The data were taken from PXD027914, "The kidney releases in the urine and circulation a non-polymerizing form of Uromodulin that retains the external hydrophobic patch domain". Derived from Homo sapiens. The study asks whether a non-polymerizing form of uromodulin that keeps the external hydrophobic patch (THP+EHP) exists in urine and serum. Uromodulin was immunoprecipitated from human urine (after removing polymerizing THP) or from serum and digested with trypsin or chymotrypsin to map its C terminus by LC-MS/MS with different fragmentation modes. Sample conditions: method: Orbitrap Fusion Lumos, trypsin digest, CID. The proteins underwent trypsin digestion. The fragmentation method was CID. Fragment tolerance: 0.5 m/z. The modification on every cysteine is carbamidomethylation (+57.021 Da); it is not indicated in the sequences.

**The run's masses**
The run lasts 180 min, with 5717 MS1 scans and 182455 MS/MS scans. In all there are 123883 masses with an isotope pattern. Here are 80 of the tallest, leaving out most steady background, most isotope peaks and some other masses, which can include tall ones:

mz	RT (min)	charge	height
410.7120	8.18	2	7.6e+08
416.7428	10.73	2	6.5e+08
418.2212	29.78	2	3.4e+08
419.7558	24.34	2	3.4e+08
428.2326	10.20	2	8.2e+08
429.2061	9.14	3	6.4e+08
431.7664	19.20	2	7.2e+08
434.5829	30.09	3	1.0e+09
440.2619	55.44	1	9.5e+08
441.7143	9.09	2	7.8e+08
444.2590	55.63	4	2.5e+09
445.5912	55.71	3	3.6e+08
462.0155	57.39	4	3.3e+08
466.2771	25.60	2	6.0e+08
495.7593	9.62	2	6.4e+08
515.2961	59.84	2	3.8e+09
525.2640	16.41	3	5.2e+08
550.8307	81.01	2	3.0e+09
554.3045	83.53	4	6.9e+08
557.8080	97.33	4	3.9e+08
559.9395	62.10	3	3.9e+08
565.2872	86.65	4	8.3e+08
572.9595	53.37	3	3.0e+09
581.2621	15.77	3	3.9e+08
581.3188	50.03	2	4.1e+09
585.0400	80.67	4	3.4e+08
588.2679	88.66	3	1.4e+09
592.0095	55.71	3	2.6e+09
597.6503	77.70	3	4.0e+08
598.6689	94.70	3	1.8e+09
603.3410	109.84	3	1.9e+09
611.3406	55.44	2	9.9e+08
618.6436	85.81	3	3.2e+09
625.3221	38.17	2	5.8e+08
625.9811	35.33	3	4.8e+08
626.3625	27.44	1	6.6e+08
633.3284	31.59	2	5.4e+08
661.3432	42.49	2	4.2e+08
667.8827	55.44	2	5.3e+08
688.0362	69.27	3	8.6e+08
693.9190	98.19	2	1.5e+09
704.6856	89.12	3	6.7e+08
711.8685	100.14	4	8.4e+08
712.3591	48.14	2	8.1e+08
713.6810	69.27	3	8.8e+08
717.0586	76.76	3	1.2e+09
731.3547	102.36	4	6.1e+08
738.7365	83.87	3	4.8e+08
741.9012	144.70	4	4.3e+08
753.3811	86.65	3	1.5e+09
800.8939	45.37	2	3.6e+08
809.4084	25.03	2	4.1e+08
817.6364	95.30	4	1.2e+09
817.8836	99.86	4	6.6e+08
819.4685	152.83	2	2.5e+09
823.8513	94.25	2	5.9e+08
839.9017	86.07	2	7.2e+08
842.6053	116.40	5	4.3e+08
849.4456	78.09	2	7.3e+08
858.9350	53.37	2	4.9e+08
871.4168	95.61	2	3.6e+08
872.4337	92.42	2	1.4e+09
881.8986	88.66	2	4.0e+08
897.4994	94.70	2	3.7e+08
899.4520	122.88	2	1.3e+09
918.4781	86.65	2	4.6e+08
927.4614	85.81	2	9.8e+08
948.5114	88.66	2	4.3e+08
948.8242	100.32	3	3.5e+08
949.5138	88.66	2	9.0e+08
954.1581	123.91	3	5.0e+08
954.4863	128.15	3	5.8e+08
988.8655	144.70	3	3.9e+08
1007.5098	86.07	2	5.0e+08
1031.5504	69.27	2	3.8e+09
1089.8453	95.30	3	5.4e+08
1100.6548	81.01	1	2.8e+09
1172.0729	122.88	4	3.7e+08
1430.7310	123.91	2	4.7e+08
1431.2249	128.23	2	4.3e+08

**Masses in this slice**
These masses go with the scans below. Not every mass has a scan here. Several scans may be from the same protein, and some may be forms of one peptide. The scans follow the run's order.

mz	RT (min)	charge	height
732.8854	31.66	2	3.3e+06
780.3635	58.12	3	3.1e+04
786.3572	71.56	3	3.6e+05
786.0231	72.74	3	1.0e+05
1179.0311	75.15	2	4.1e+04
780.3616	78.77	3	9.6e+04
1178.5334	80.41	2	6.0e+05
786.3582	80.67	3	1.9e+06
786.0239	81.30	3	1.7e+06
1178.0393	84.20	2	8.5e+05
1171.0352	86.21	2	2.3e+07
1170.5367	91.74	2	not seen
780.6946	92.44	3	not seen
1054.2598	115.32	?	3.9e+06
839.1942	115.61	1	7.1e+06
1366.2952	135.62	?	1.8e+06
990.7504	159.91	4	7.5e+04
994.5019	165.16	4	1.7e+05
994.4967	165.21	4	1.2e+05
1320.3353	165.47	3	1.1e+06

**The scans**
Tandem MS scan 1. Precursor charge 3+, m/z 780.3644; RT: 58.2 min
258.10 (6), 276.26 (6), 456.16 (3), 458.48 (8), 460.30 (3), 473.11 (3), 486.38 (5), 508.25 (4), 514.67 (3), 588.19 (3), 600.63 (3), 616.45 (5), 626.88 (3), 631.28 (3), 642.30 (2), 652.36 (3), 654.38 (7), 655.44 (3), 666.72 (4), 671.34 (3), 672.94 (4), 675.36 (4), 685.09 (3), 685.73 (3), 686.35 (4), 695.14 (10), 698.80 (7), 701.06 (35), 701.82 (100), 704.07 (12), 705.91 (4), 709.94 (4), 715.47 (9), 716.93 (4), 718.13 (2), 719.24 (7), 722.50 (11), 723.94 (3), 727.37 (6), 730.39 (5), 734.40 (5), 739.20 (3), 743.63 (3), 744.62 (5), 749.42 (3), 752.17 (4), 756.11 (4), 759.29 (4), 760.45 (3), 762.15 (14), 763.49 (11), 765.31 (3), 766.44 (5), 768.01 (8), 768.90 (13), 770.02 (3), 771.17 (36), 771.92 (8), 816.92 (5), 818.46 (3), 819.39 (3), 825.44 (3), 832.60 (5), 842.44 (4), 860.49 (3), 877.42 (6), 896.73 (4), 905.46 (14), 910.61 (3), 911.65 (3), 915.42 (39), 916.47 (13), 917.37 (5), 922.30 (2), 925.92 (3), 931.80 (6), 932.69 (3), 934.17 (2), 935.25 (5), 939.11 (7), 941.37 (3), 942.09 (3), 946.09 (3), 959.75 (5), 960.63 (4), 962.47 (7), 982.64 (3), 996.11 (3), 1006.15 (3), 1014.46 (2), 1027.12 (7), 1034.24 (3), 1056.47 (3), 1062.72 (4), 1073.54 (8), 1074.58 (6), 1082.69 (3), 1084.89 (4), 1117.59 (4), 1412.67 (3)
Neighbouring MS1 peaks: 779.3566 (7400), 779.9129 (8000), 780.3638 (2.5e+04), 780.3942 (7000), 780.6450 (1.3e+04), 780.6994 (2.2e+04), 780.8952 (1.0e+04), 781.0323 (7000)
Rank 1: GLTFQQNASSMCVPDQDTAIR (confidence 0.98)
Peak labels: 460.30 = y4, 675.36 = b6, 704.07 = b13-H2O²⁺, 818.46 = y7, 842.44 = b8-H2O, 860.49 = b8, 915.42 = y8, 916.47 = y8 13C, 1014.46 = y9

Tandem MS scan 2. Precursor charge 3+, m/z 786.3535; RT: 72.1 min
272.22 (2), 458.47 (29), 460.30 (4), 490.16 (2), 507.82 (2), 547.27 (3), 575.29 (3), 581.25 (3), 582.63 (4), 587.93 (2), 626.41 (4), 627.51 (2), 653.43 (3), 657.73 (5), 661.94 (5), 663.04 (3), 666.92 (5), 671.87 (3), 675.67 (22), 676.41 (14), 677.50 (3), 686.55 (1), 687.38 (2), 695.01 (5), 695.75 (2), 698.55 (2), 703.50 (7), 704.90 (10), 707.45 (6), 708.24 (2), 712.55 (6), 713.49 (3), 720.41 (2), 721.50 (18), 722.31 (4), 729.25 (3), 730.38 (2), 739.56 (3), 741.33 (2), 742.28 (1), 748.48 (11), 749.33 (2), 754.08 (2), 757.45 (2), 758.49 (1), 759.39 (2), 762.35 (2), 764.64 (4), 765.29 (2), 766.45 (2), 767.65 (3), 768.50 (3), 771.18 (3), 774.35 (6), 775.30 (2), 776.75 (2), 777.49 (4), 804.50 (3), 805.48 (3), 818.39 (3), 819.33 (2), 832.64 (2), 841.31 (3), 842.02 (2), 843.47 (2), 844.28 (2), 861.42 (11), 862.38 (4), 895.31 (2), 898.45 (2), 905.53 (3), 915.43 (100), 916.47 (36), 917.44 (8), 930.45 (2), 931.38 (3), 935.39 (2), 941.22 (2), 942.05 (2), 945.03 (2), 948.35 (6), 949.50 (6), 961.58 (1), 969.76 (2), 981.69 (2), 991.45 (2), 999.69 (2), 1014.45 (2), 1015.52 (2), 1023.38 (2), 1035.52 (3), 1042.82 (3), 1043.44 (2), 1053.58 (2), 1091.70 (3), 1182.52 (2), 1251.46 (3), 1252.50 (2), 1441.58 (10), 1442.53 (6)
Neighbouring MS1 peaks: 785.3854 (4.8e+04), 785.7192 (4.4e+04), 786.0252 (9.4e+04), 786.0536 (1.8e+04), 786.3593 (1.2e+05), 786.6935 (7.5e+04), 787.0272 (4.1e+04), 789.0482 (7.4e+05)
Rank 1: GLTFQQN(deam)ASSM(ox)CVPDQDTAIR isolated at M+1 (confidence 0.40) or GLTFQQ(deam)NASSM(ox)CVPDQ(deam)DTAIR (confidence 0.25) or GLTFQQ(deam)NASSM(ox)CVPDQDTAIR isolated at M+1 (confidence 0.10) or GLTFQQN(deam)ASSM(ox)CVPDQ(deam)DTAIR (confidence 0.10)
Peak labels, assuming the first: 458.47 = y8²⁺, 460.30 = y4, 547.27 = b5, 575.29 = y5, 671.87 = b12²⁺, 703.50 = y6, 704.90 = y12²⁺, 721.50 = b13²⁺, 748.48 = y13²⁺, 841.31 = y15²⁺, 843.47 = b8-H2O, 861.42 = b8, 862.38 = b8 13C, 898.45 = y8-NH3, 905.53 = y16²⁺, 915.43 = y8, 916.47 = y8 13C, 931.38 = b9-NH3, 948.35 = b9, 1014.45 = y9, 1015.52 = y9 13C, 1035.52 = b10, 1182.52 = b11, 1441.58 = b13, 1442.53 = b13 13C

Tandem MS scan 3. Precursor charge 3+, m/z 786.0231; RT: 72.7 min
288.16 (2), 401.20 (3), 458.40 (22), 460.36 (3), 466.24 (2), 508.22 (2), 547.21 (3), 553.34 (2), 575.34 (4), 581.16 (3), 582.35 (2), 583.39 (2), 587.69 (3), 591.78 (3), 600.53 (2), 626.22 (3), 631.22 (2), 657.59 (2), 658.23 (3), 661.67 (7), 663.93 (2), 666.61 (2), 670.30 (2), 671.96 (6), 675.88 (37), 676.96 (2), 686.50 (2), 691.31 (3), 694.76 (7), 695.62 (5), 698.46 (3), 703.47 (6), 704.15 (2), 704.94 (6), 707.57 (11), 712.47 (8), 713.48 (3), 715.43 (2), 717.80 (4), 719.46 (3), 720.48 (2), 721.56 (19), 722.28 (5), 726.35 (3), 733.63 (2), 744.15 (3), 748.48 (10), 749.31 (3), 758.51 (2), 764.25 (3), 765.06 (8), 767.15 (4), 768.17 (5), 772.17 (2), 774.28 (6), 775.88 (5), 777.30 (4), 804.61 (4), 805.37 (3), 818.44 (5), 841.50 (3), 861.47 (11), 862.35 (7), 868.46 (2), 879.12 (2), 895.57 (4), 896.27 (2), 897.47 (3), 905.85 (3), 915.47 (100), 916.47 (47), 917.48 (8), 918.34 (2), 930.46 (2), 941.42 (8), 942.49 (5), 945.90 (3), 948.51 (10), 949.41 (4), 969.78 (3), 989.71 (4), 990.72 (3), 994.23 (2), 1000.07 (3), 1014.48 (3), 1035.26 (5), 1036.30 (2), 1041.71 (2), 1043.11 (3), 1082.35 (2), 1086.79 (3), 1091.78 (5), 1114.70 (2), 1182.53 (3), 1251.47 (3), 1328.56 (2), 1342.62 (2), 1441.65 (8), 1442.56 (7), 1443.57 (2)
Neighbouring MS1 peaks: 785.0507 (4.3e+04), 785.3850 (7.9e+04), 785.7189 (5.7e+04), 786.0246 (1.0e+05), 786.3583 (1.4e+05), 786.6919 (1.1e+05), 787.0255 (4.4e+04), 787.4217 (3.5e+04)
Compared with scan 1, this peptide measures about 16.98 Da heavier. Shared peaks include scan 1's y4, y7, y8 and y9.
Rank 1: GLTFQQN(deam)ASSM(ox)CVPDQDTAIR (confidence 0.80) or GLTFQQ(deam)NASSM(ox)CVPDQDTAIR (confidence 0.15)
Localization is not certain.
Peak labels, assuming the first: 458.40 = y8²⁺, 460.36 = y4, 575.34 = y5, 591.78 = b11²⁺, 703.47 = y6, 704.94 = y12²⁺, 712.47 = b13-H2O²⁺, 721.56 = b13²⁺, 748.48 = y13²⁺, 818.44 = y7, 841.50 = y15²⁺, 861.47 = b8, 862.35 = b8 13C, 897.47 = y8-H2O, 915.47 = y8, 916.47 = y8 13C, 930.46 = b9-H2O, 948.51 = b9, 949.41 = b9 13C, 1014.48 = y9, 1043.11 = y18²⁺, 1182.53 = b11, 1342.62 = b12, 1441.65 = b13, 1442.56 = b13 13C

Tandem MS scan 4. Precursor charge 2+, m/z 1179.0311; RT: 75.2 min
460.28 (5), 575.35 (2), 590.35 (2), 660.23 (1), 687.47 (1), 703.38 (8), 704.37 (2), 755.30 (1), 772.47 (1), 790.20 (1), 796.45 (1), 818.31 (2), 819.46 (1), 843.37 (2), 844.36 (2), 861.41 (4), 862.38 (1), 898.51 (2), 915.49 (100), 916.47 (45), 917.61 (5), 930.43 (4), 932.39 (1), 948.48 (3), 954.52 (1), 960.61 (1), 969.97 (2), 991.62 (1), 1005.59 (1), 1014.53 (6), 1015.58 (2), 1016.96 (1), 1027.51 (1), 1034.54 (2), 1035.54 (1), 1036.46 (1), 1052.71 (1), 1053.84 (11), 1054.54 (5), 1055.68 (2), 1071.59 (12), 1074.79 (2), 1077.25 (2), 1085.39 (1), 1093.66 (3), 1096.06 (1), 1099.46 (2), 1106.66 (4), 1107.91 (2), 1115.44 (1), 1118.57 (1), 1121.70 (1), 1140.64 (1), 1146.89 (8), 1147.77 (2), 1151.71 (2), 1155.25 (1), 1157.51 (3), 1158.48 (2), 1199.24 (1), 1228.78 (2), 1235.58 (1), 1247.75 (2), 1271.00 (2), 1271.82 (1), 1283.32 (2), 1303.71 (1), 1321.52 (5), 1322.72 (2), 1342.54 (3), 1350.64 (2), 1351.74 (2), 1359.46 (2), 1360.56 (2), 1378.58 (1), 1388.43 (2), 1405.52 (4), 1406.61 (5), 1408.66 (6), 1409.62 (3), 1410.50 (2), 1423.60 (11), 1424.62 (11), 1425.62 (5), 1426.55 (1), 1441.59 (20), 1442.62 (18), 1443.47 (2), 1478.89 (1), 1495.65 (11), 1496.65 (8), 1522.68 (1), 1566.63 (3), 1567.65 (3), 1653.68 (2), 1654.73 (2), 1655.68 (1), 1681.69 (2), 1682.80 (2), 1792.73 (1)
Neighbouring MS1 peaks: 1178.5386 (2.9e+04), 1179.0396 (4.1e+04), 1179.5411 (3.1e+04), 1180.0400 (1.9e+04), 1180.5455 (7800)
Rank 1: GLTFQQN(deam)ASSM(ox)CVPDQDTAIR isolated at M+1 (confidence 0.90)
Peak labels: 460.28 = y4, 575.35 = y5, 703.38 = y6, 704.37 = y6 13C, 818.31 = y7, 819.46 = y7 13C, 843.37 = b8-H2O, 861.41 = b8, 862.38 = b8 13C, 915.49 = y8, 916.47 = y8 13C, 930.43 = b9-H2O, 948.48 = b9, 1014.53 = y9, 1015.58 = y9 13C, 1093.66 = y19²⁺, 1157.51 = y10-NH3, 1158.48 = y10-NH3 13C, 1321.52 = y11, 1322.72 = y11 13C, 1342.54 = b12, 1408.66 = y12, 1409.62 = y12 13C, 1423.60 = b13-H2O, 1424.62 = b13-NH3, 1425.62 = b13-NH3 13C, 1441.59 = b13, 1442.62 = b13 13C, 1495.65 = y13, 1496.65 = y13 13C, 1566.63 = y14, 1567.65 = y14 13C

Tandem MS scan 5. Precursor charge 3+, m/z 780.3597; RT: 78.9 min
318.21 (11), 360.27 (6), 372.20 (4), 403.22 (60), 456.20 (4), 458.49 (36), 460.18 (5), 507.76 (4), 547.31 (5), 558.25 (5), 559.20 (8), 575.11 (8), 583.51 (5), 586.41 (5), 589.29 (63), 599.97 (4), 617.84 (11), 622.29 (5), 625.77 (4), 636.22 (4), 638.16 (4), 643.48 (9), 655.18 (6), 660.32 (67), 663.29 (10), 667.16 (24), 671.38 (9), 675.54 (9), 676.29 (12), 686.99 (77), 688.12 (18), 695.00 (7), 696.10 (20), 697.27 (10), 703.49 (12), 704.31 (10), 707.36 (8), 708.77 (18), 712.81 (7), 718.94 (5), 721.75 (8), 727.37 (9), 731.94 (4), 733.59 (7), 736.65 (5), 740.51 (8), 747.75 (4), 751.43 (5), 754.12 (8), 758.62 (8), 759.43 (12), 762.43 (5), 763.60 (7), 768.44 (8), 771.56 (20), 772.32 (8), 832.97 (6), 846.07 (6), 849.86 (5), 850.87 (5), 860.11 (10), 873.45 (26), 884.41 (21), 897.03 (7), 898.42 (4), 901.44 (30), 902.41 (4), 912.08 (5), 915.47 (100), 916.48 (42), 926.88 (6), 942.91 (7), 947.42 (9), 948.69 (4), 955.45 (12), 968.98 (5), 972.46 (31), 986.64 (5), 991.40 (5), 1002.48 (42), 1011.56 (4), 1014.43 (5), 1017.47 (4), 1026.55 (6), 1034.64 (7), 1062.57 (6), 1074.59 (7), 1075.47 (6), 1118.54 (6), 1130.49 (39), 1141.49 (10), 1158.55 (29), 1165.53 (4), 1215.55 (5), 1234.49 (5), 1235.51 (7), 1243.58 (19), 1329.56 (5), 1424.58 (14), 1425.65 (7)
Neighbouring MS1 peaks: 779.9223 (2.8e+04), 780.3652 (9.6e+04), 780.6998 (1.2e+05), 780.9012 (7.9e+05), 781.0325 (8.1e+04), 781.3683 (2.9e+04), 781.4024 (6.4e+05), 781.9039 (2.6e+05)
Same precursor as scan 1, but 21 min later. Recurring here: scan 1's b6, y4, y8 and y9.
Rank 1: GLTFQQNASSMCVPDQDTAIR (confidence 0.90)
Peak labels: 458.49 = y8²⁺, 460.18 = y4, 547.31 = b5, 663.29 = b12²⁺, 675.54 = b6, 703.49 = y6, 740.51 = y13²⁺, 832.97 = y15²⁺, 897.03 = y16²⁺, 915.47 = y8, 916.48 = y8 13C, 947.42 = b9, 1014.43 = y9, 1141.49 = y20²⁺, 1165.53 = b11, 1424.58 = b13, 1425.65 = b13 13C

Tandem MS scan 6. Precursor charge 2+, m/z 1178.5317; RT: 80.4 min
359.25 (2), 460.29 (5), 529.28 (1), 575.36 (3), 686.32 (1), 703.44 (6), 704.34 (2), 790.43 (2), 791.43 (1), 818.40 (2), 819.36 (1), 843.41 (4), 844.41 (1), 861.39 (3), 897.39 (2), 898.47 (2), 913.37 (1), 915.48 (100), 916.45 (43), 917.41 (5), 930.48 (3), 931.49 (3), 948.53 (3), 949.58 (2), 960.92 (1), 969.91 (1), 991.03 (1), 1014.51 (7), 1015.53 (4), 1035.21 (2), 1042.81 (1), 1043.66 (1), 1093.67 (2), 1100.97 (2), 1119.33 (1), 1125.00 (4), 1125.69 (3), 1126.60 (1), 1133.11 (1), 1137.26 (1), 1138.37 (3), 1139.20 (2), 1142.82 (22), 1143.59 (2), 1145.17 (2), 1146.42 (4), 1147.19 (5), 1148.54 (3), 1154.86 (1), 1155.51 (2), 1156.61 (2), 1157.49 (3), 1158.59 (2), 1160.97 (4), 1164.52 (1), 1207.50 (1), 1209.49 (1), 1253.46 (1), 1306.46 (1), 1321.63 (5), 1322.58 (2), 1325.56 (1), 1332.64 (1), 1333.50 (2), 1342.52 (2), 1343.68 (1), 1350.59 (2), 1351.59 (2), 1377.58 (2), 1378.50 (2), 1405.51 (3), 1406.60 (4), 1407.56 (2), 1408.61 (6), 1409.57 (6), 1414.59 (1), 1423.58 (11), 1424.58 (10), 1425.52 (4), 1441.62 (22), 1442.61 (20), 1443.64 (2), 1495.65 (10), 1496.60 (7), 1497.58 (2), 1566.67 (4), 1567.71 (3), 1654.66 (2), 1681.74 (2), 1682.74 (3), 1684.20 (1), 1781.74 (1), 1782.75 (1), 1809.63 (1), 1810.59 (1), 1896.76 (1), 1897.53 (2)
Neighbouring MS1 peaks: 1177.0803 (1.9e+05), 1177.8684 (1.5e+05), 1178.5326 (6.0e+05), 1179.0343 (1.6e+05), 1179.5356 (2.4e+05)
Compared with scan 1, the neutral mass is about 16.98 Da heavier. Shared peaks include scan 1's y4, y7, y8 and y9.
Rank 1: GLTFQQN(deam)ASSM(ox)CVPDQDTAIR (confidence 0.85) or GLTFQQ(deam)NASSM(ox)CVPDQDTAIR (confidence 0.15)
Localization is not certain.
Peak labels, assuming the first: 460.29 = y4, 575.36 = y5, 703.44 = y6, 704.34 = y6 13C, 818.40 = y7, 819.36 = y7 13C, 843.41 = b8-H2O, 861.39 = b8, 897.39 = y8-H2O, 915.48 = y8, 916.45 = y8 13C, 930.48 = b9-H2O, 948.53 = b9, 949.58 = b9 13C, 1014.51 = y9, 1015.53 = y9 13C, 1093.67 = y19²⁺, 1157.49 = y10-NH3, 1158.59 = y10-NH3 13C, 1321.63 = y11, 1322.58 = y11 13C, 1408.61 = y12, 1409.57 = y12 13C, 1423.58 = b13-H2O, 1441.62 = b13, 1442.61 = b13 13C, 1495.65 = y13, 1496.60 = y13 13C, 1566.67 = y14, 1567.71 = y14 13C

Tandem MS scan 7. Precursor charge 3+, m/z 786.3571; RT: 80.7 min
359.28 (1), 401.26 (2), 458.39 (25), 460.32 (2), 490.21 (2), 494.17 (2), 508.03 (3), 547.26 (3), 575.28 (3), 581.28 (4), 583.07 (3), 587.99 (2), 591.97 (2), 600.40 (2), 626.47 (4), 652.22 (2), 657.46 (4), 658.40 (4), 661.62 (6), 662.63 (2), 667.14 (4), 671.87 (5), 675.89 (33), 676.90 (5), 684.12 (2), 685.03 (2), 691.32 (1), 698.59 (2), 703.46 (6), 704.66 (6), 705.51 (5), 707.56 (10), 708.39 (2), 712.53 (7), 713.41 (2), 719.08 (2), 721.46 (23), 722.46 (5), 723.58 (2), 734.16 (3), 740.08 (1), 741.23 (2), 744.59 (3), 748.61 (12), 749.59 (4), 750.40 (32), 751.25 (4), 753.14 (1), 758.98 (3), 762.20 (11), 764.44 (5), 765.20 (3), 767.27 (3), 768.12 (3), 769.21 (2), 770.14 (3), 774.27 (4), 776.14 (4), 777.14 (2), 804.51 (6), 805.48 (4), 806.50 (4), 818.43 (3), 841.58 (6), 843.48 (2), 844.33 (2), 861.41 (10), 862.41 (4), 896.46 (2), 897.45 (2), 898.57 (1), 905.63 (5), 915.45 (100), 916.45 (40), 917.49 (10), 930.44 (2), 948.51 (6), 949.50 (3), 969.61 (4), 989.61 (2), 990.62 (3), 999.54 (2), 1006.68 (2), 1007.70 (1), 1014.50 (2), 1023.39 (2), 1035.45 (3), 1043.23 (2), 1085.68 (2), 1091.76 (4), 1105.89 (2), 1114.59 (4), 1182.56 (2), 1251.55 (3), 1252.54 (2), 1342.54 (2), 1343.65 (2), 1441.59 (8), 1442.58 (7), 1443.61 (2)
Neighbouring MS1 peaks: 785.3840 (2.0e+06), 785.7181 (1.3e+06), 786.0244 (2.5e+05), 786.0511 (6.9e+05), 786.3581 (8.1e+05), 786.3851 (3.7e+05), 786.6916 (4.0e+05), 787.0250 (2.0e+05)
Rank 1: GLTFQQN(deam)ASSM(ox)CVPDQDTAIR isolated at M+1 (confidence 0.80) or GLTFQQ(deam)NASSM(ox)CVPDQDTAIR isolated at M+1 (confidence 0.10)
Peak labels, assuming the first: 458.39 = y8²⁺, 460.32 = y4, 547.26 = b5, 575.28 = y5, 671.87 = b12²⁺, 703.46 = y6, 721.46 = b13²⁺, 748.61 = y13²⁺, 818.43 = y7, 843.48 = b8-H2O, 861.41 = b8, 862.41 = b8 13C, 915.45 = y8, 916.45 = y8 13C, 930.44 = b9-H2O, 948.51 = b9, 949.50 = b9 13C, 969.61 = y17²⁺, 1014.50 = y9, 1035.45 = b10, 1182.56 = b11, 1342.54 = b12, 1343.65 = b12 13C, 1441.59 = b13, 1442.58 = b13 13C

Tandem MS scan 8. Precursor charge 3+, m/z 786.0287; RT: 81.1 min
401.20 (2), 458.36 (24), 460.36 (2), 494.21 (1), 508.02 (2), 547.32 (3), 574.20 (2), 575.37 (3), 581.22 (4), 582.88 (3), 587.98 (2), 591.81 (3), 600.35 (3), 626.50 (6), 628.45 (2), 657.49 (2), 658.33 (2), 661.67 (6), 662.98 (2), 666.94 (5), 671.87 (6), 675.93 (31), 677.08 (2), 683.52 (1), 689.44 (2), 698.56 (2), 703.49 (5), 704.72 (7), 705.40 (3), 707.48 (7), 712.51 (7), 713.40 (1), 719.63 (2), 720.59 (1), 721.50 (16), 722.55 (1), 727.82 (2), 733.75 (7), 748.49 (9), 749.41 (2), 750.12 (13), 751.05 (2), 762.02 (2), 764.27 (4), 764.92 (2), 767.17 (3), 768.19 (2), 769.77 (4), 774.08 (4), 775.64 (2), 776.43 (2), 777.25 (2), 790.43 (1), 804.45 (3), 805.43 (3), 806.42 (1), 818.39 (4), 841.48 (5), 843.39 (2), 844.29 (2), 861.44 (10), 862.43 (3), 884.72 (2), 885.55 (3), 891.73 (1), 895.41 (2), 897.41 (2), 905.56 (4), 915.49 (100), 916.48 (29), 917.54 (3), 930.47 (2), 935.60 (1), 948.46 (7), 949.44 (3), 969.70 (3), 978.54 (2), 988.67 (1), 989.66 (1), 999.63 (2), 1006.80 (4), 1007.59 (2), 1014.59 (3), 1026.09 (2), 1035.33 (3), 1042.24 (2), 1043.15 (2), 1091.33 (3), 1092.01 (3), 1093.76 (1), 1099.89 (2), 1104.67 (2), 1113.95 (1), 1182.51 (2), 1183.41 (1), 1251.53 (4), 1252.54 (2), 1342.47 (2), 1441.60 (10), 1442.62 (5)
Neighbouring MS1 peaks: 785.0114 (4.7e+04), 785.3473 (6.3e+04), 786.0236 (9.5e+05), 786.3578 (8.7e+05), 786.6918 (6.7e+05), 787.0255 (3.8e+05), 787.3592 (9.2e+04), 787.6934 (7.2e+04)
The same neutral mass as scan 6, in a different charge state. The peaks in common include that scan's b8, b9, b13, y5, y6, y7, y8 and y9.
Rank 1: GLTFQQN(deam)ASSM(ox)CVPDQDTAIR (confidence 0.80) or GLTFQQ(deam)NASSM(ox)CVPDQDTAIR (confidence 0.15)
Localization is not certain.
Peak labels, assuming the first: 458.36 = y8²⁺, 547.32 = b5, 575.37 = y5, 591.81 = b11²⁺, 671.87 = b12²⁺, 703.49 = y6, 721.50 = b13²⁺, 748.49 = y13²⁺, 818.39 = y7, 841.48 = y15²⁺, 843.39 = b8-H2O, 844.29 = b8-H2O 13C, 861.44 = b8, 862.43 = b8 13C, 905.56 = y16²⁺, 915.49 = y8, 916.48 = y8 13C, 930.47 = b9-H2O, 948.46 = b9, 949.44 = b9 13C, 1014.59 = y9, 1043.15 = y18²⁺, 1182.51 = b11, 1183.41 = b11 13C, 1342.47 = b12, 1441.60 = b13, 1442.62 = b13 13C

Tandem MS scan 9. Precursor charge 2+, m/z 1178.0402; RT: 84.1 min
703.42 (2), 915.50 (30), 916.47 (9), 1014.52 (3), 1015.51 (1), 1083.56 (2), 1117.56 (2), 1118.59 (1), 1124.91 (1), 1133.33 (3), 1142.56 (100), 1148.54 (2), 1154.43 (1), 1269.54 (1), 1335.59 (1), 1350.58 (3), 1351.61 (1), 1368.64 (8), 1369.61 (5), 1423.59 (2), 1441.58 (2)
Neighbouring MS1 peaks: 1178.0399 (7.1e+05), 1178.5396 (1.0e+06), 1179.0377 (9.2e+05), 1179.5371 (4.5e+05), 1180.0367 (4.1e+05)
Compared with scan 6, this peptide measures about 0.98 Da lighter. Recurring here: that scan's y6, y8 and y9.
Rank 1: GLTFQQNASSM(ox)CVPDQDTAIR (confidence 0.60)
Peak labels: 703.42 = y6, 915.50 = y8, 916.47 = y8 13C, 1014.52 = y9, 1015.51 = y9 13C

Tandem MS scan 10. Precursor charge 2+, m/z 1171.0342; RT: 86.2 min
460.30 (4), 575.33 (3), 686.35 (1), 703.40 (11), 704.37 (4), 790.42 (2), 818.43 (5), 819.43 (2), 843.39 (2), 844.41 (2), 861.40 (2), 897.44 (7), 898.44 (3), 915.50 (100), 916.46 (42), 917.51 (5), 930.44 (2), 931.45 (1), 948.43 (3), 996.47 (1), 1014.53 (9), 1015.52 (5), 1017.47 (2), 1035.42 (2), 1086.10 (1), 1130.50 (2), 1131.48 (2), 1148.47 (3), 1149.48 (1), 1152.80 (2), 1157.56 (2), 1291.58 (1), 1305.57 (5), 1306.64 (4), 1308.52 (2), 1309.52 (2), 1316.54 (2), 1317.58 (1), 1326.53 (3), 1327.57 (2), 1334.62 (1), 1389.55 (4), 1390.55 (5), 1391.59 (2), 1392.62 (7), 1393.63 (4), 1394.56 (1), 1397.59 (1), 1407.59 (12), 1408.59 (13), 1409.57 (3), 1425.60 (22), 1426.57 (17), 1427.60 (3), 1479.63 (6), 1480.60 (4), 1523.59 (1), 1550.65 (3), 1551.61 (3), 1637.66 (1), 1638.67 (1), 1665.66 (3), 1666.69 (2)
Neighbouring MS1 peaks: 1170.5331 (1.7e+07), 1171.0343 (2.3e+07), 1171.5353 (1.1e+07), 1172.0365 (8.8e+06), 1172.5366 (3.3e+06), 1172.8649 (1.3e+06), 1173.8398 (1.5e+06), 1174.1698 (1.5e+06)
Rank 1: GLTFQQN(deam)ASSMCVPDQDTAIR isolated at M+1 (confidence 0.85)
Peak labels: 460.30 = y4, 575.33 = y5, 703.40 = y6, 704.37 = y6 13C, 818.43 = y7, 819.43 = y7 13C, 915.50 = y8, 916.46 = y8 13C, 948.43 = b9, 1014.53 = y9, 1015.52 = y9 13C, 1035.42 = b10, 1148.47 = b11-H2O, 1305.57 = y11, 1306.64 = y11 13C, 1326.53 = b12, 1327.57 = b12 13C, 1392.62 = y12, 1393.63 = y12 13C, 1407.59 = b13-H2O, 1408.59 = b13-NH3, 1409.57 = b13-NH3 13C, 1425.60 = b13, 1426.57 = b13 13C, 1479.63 = y13, 1480.60 = y13 13C, 1550.65 = y14, 1551.61 = y14 13C, 1637.66 = b15, 1638.67 = b15 13C, 1665.66 = y15, 1666.69 = y15 13C

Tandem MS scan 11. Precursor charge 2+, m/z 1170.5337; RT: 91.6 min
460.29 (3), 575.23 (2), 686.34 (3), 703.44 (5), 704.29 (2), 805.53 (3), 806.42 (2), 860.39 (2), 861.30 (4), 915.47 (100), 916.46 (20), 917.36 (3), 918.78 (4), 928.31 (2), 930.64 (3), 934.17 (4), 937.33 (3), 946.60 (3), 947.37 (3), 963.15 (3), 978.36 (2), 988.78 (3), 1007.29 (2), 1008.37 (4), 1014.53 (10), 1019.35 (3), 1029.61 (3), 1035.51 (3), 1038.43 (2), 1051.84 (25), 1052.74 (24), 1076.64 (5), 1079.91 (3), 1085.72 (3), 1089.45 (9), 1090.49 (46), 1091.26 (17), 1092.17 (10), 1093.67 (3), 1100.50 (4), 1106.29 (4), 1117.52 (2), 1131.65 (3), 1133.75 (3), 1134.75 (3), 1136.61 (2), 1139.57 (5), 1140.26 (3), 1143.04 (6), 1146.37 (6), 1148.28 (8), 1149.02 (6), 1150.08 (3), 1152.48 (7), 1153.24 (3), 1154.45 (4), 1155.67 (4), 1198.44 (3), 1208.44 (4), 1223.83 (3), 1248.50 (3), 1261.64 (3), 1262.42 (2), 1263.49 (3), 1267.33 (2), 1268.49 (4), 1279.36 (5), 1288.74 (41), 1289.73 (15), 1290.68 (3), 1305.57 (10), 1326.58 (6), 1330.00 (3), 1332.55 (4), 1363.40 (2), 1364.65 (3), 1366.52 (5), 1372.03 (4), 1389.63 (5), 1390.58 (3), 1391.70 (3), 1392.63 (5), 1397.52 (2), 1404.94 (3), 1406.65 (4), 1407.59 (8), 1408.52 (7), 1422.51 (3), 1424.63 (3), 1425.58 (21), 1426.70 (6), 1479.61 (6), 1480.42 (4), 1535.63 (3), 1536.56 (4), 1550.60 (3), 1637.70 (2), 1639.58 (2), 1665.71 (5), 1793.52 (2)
Against scan 1, this peptide measures about 0.98 Da heavier. The peaks in common include that scan's y4, y8 and y9.
Rank 1: GLTFQQN(deam)ASSMCVPDQDTAIR (confidence 0.90) or GLTFQQ(deam)NASSMCVPDQDTAIR (confidence 0.05)
Localization is not certain.
Peak labels, assuming the first: 460.29 = y4, 575.23 = y5, 686.34 = y6-NH3, 703.44 = y6, 704.29 = y6 13C, 915.47 = y8, 916.46 = y8 13C, 1014.53 = y9, 1035.51 = b10, 1305.57 = y11, 1326.58 = b12, 1392.63 = y12, 1407.59 = b13-H2O, 1425.58 = b13, 1426.70 = b13 13C, 1479.61 = y13, 1480.42 = y13 13C, 1550.60 = y14, 1637.70 = b15, 1665.71 = y15

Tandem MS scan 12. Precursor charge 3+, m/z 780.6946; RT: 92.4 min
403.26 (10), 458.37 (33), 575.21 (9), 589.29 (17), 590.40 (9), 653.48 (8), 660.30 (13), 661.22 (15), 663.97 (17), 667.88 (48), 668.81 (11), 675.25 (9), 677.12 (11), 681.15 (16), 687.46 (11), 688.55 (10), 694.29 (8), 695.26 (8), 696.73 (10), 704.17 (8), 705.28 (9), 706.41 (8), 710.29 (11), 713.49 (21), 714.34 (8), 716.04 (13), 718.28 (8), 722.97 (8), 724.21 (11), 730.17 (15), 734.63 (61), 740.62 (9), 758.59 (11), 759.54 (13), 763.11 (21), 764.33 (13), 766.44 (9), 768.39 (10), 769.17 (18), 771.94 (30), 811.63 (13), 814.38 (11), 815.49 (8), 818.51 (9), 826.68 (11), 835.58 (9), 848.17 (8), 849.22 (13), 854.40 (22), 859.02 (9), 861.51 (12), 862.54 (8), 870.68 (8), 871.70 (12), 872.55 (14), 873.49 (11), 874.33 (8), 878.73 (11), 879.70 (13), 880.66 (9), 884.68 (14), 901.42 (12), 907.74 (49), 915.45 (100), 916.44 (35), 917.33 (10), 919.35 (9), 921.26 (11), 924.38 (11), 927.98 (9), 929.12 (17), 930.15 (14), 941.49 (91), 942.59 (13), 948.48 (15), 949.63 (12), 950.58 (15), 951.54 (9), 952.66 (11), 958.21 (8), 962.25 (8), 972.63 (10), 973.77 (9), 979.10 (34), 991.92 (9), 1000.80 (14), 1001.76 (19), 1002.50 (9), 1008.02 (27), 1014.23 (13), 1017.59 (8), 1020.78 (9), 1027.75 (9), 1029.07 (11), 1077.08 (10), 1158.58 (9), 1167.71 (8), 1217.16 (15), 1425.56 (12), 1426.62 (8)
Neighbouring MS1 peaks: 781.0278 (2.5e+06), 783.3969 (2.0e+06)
The same neutral mass as scan 11, at another charge. The peaks in common include that scan's b13, y5 and y8.
Rank 1: GLTFQQN(deam)ASSMCVPDQDTAIR (confidence 0.55) or GLTFQQ(deam)NASSMCVPDQDTAIR (confidence 0.10) or GLTFQ(deam)QNASSMCVPDQDTAIR (confidence 0.10)
Localization is not certain.
Peak labels, assuming the first: 458.37 = y8²⁺, 575.21 = y5, 653.48 = y11²⁺, 663.97 = b12²⁺, 675.25 = b6, 696.73 = y12²⁺, 704.17 = b13-H2O²⁺, 713.49 = b13²⁺, 740.62 = y13²⁺, 818.51 = y7, 861.51 = b8, 862.54 = b8 13C, 915.45 = y8, 916.44 = y8 13C, 948.48 = b9, 949.63 = b9 13C, 1425.56 = b13, 1426.62 = b13 13C

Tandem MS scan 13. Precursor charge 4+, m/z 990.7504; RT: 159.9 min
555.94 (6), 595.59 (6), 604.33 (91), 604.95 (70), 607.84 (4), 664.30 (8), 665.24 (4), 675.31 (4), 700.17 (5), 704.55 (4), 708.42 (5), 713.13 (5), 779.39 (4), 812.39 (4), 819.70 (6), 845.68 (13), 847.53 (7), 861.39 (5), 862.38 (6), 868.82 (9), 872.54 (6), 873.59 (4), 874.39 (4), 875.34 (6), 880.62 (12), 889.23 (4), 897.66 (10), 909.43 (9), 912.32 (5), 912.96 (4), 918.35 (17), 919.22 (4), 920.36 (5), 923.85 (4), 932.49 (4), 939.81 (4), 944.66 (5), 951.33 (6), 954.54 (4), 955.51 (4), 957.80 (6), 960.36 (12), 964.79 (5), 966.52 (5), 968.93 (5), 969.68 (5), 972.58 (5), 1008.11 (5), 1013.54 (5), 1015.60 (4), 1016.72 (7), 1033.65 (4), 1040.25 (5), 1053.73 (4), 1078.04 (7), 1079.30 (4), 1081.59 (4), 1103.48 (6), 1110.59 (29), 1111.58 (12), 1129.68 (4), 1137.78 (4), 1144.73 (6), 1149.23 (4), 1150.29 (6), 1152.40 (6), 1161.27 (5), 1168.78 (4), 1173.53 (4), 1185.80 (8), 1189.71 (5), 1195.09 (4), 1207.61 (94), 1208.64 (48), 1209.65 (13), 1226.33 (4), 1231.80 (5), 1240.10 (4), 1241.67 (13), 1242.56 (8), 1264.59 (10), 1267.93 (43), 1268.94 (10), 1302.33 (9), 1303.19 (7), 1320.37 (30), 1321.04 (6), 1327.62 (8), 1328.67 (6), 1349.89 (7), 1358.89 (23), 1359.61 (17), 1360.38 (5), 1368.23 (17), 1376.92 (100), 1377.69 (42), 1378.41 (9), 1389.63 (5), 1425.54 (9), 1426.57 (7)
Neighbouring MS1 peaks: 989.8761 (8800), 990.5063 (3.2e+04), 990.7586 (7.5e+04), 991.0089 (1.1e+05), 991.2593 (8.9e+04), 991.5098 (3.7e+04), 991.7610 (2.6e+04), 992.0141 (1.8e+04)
Rank 1: GLTFQQ(deam)N(deam)ASSMCVPDQDTAIRVFAIPPSFASIFLTK (confidence 0.15) or GLTFQ(deam)QN(deam)ASSMCVPDQDTAIRVFAIPPSFASIFLTK (confidence 0.15) or GLTFQQ(deam)NASSMCVPDQDTAIRVFAIPPSFASIFLTK isolated at M+1 (confidence 0.15) or GLTFQ(deam)Q(deam)NASSMCVPDQDTAIRVFAIPPSFASIFLTK (confidence 0.15)
Peak labels, assuming the first: 604.33 = y11²⁺ or y5-NH3, 664.30 = b12²⁺, 708.42 = y6, 779.39 = y7, 845.68 = y23³⁺, 862.38 = b8, 897.66 = y16²⁺, 909.43 = y8-NH3, 1013.54 = y9, 1110.59 = y10, 1111.58 = y10 13C, 1207.61 = y11, 1208.64 = y11 13C, 1267.93 = y23²⁺, 1320.37 = b24²⁺ or y12, 1327.62 = b12, 1328.67 = b12 13C, 1368.23 = b25-H2O²⁺, 1376.92 = b25²⁺, 1425.54 = b26²⁺

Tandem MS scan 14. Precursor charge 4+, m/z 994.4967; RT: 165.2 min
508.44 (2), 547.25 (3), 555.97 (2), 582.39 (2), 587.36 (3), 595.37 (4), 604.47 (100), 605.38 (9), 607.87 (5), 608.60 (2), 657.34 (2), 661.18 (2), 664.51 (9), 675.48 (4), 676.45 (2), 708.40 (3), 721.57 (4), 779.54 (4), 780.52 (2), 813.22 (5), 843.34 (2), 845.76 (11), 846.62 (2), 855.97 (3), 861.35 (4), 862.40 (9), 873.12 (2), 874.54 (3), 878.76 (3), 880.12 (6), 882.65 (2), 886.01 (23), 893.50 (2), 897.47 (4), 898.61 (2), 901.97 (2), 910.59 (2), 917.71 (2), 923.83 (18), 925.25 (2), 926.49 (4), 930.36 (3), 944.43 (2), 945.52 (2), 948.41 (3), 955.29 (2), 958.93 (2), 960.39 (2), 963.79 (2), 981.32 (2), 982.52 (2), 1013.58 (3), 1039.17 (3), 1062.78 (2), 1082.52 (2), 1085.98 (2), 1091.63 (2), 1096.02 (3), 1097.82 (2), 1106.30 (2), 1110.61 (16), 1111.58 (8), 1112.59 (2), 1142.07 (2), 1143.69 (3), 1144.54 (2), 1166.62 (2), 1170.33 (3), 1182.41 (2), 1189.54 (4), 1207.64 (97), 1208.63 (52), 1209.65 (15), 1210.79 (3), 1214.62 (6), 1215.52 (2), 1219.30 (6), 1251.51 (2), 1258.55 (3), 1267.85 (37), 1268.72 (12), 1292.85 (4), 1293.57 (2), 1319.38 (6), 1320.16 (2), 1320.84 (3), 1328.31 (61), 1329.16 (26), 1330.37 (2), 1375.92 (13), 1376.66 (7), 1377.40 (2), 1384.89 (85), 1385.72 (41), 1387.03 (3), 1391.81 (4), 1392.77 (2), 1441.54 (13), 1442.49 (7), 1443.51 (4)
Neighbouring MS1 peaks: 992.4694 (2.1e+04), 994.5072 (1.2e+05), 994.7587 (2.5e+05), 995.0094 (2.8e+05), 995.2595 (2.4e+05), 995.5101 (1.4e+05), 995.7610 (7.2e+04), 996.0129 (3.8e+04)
Compared with scan 6, this peptide measures about 1618.91 Da heavier. The peaks in common include scan 6's b8, b9 and b13.
Rank 1: GLTFQQN(deam)ASSM(ox)CVPDQDTAIRVFAIPPSFASIFLTK (confidence 0.70) or GLTFQQ(deam)NASSM(ox)CVPDQDTAIRVFAIPPSFASIFLTK (confidence 0.20)
Localization is not certain.
Peak labels, assuming the first: 547.25 = b5, 604.47 = y11²⁺, 657.34 = b6-H2O, 708.40 = y6, 779.54 = y7, 780.52 = y7 13C, 843.34 = b8-H2O, 845.76 = y23³⁺, 861.35 = b8, 926.49 = y8, 930.36 = b9-H2O, 948.41 = b9, 1013.58 = y9, 1110.61 = y10, 1111.58 = y10 13C, 1182.41 = b11, 1207.64 = y11, 1208.63 = y11 13C, 1267.85 = y23²⁺, 1320.84 = y12, 1328.31 = b24²⁺, 1384.89 = b25²⁺, 1391.81 = y13, 1392.77 = y13 13C, 1441.54 = b13, 1442.49 = b13 13C

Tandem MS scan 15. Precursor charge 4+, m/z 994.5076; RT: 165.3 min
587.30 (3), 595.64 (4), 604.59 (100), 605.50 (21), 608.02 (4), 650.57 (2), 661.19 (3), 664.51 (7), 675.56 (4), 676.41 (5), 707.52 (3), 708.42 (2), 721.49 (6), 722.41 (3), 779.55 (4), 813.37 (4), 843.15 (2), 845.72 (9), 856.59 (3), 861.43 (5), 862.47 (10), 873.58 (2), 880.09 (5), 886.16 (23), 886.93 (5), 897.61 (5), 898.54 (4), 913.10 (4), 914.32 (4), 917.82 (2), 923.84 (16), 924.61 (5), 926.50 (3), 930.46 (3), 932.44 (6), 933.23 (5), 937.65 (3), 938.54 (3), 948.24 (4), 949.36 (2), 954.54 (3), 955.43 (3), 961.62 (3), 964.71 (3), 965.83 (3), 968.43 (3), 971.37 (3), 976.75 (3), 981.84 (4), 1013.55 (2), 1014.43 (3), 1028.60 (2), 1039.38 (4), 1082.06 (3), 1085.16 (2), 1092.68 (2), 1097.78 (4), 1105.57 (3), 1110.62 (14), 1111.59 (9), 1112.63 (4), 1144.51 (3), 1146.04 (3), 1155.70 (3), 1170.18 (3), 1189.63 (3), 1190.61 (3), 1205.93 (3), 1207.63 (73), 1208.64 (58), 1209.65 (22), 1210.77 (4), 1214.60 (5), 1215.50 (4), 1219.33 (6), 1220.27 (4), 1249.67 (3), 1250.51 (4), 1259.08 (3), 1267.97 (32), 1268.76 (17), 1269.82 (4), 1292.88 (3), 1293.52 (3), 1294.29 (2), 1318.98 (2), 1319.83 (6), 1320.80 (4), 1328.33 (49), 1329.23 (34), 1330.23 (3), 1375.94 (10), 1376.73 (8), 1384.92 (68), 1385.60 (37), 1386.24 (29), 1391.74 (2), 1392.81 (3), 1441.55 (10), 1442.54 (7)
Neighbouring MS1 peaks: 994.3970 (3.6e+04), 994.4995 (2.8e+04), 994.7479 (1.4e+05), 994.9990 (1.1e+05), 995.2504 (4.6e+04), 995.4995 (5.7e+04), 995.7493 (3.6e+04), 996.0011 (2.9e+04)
Rank 1: GLTFQ(deam)QNASSM(ox)CVPDQDTAIRVFAIPPSFASIFLTK (confidence 0.30) or GLTFQQ(deam)NASSM(ox)CVPDQDTAIRVFAIPPSFASIFLTK (confidence 0.30) or GLTFQQN(deam)ASSM(ox)CVPDQDTAIRVFAIPPSFASIFLTK (confidence 0.25)
Localization is not certain.
Peak labels, assuming the first: 604.59 = y11²⁺, 676.41 = b6, 779.55 = y7, 845.72 = y23³⁺, 861.43 = b8, 926.50 = y8, 1013.55 = y9, 1110.62 = y10, 1111.59 = y10 13C, 1207.63 = y11, 1208.64 = y11 13C, 1267.97 = y23²⁺, 1328.33 = b24²⁺, 1384.92 = b25²⁺, 1391.74 = y13, 1441.55 = b13, 1442.54 = b13 13C

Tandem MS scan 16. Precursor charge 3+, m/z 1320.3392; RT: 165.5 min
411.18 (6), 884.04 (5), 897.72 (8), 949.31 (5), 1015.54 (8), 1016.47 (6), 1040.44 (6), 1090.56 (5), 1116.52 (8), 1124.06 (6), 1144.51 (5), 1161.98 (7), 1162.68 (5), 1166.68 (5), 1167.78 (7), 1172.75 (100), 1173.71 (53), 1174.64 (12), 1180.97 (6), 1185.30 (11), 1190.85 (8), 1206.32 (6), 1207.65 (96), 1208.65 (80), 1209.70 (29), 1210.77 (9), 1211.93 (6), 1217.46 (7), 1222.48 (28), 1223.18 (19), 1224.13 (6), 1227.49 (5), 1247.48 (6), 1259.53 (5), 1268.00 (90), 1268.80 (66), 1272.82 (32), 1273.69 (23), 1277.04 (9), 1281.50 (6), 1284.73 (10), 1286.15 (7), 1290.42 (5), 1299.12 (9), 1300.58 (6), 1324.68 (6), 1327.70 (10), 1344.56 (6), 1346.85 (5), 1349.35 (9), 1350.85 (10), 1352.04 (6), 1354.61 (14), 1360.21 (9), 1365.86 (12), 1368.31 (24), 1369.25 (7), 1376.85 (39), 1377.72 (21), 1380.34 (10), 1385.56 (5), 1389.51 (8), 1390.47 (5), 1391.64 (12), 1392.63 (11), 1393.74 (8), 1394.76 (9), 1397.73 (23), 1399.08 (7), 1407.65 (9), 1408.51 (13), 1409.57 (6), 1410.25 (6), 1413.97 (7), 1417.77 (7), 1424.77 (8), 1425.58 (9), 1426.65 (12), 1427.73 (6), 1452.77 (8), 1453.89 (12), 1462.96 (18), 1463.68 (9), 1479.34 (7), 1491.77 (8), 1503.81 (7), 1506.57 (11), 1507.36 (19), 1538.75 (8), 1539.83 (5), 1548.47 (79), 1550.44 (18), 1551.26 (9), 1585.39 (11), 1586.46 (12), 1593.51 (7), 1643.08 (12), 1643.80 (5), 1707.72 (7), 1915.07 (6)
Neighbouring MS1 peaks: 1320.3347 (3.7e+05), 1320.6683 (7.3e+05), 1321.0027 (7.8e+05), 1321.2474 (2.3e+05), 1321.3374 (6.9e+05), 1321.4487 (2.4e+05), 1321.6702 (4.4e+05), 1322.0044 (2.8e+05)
Rank 1: GLTFQQNASSMCVPDQ(deam)DTAIRVFAIPPSFASIFLTK (confidence 0.45) or GLTFQQN(deam)ASSMCVPDQDTAIRVFAIPPSFASIFLTK (confidence 0.10)
Localization is not certain.
Peak labels, assuming the first: 897.72 = y16²⁺, 1040.44 = y19²⁺, 1207.65 = y11, 1208.65 = y11 13C, 1268.00 = y23²⁺, 1284.73 = b23²⁺, 1376.85 = b25²⁺, 1391.64 = y13, 1392.63 = y13 13C, 1397.73 = y25²⁺, 1407.65 = b13-NH3, 1424.77 = b13, 1425.58 = b26²⁺, 1463.68 = y26²⁺, 1503.81 = b14-H2O, 1506.57 = y27²⁺, 1538.75 = y14, 1539.83 = y14 13C, 1550.44 = y28²⁺, 1643.08 = y30²⁺

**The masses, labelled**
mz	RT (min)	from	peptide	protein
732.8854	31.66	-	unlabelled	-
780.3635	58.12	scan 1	GLTFQQNASSMCVPDQDTAIR	IGHM (or a close relative)
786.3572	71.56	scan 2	GLTFQQN(deam)ASSM(ox)CVPDQDTAIR isolated at M+1 (only a guess)	IGHM (or a close relative), if the peptide is right
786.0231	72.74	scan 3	GLTFQQN(deam)ASSM(ox)CVPDQDTAIR (site uncertain)	IGHM (or a close relative)
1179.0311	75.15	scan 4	GLTFQQN(deam)ASSM(ox)CVPDQDTAIR isolated at M+1	IGHM (or a close relative)
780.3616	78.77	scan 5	GLTFQQNASSMCVPDQDTAIR	IGHM (or a close relative)
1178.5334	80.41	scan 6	GLTFQQN(deam)ASSM(ox)CVPDQDTAIR (site uncertain)	IGHM (or a close relative)
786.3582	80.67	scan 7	GLTFQQN(deam)ASSM(ox)CVPDQDTAIR isolated at M+1 (uncertain)	IGHM (or a close relative)
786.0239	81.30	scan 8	GLTFQQN(deam)ASSM(ox)CVPDQDTAIR (site uncertain)	IGHM (or a close relative)
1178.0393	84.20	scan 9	GLTFQQNASSM(ox)CVPDQDTAIR (uncertain)	IGHM (or a close relative), if the peptide is right
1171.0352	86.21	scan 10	GLTFQQN(deam)ASSMCVPDQDTAIR isolated at M+1	IGHM (or a close relative)
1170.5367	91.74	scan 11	GLTFQQN(deam)ASSMCVPDQDTAIR (site uncertain)	IGHM (or a close relative)
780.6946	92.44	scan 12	GLTFQQN(deam)ASSMCVPDQDTAIR (uncertain)	IGHM (or a close relative), if the peptide is right
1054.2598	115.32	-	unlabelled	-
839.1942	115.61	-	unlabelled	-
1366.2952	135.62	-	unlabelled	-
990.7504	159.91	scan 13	GLTFQQ(deam)N(deam)ASSMCVPDQDTAIRVFAIPPSFASIFLTK (only a guess)	IGHM (or a close relative), if the peptide is right
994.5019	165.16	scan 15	GLTFQ(deam)QNASSM(ox)CVPDQDTAIRVFAIPPSFASIFLTK (only a guess)	IGHM (or a close relative), if the peptide is right
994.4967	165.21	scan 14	GLTFQQN(deam)ASSM(ox)CVPDQDTAIRVFAIPPSFASIFLTK (site uncertain)	IGHM (or a close relative)
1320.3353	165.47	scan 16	GLTFQQNASSMCVPDQ(deam)DTAIRVFAIPPSFASIFLTK (only a guess)	IGHM (or a close relative), if the peptide is right

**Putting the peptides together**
- Scans 1, 3, 4, 5, 6, 7, 8, 10, 11 and 14: 2 peptides of Immunoglobulin heavy constant mu (IGHM, P01871). These scans cover residues 203-238 of its 474 residues. Each could also come from a close relative. Scans 2, 9, 12, 13, 15 and 16 may belong here too.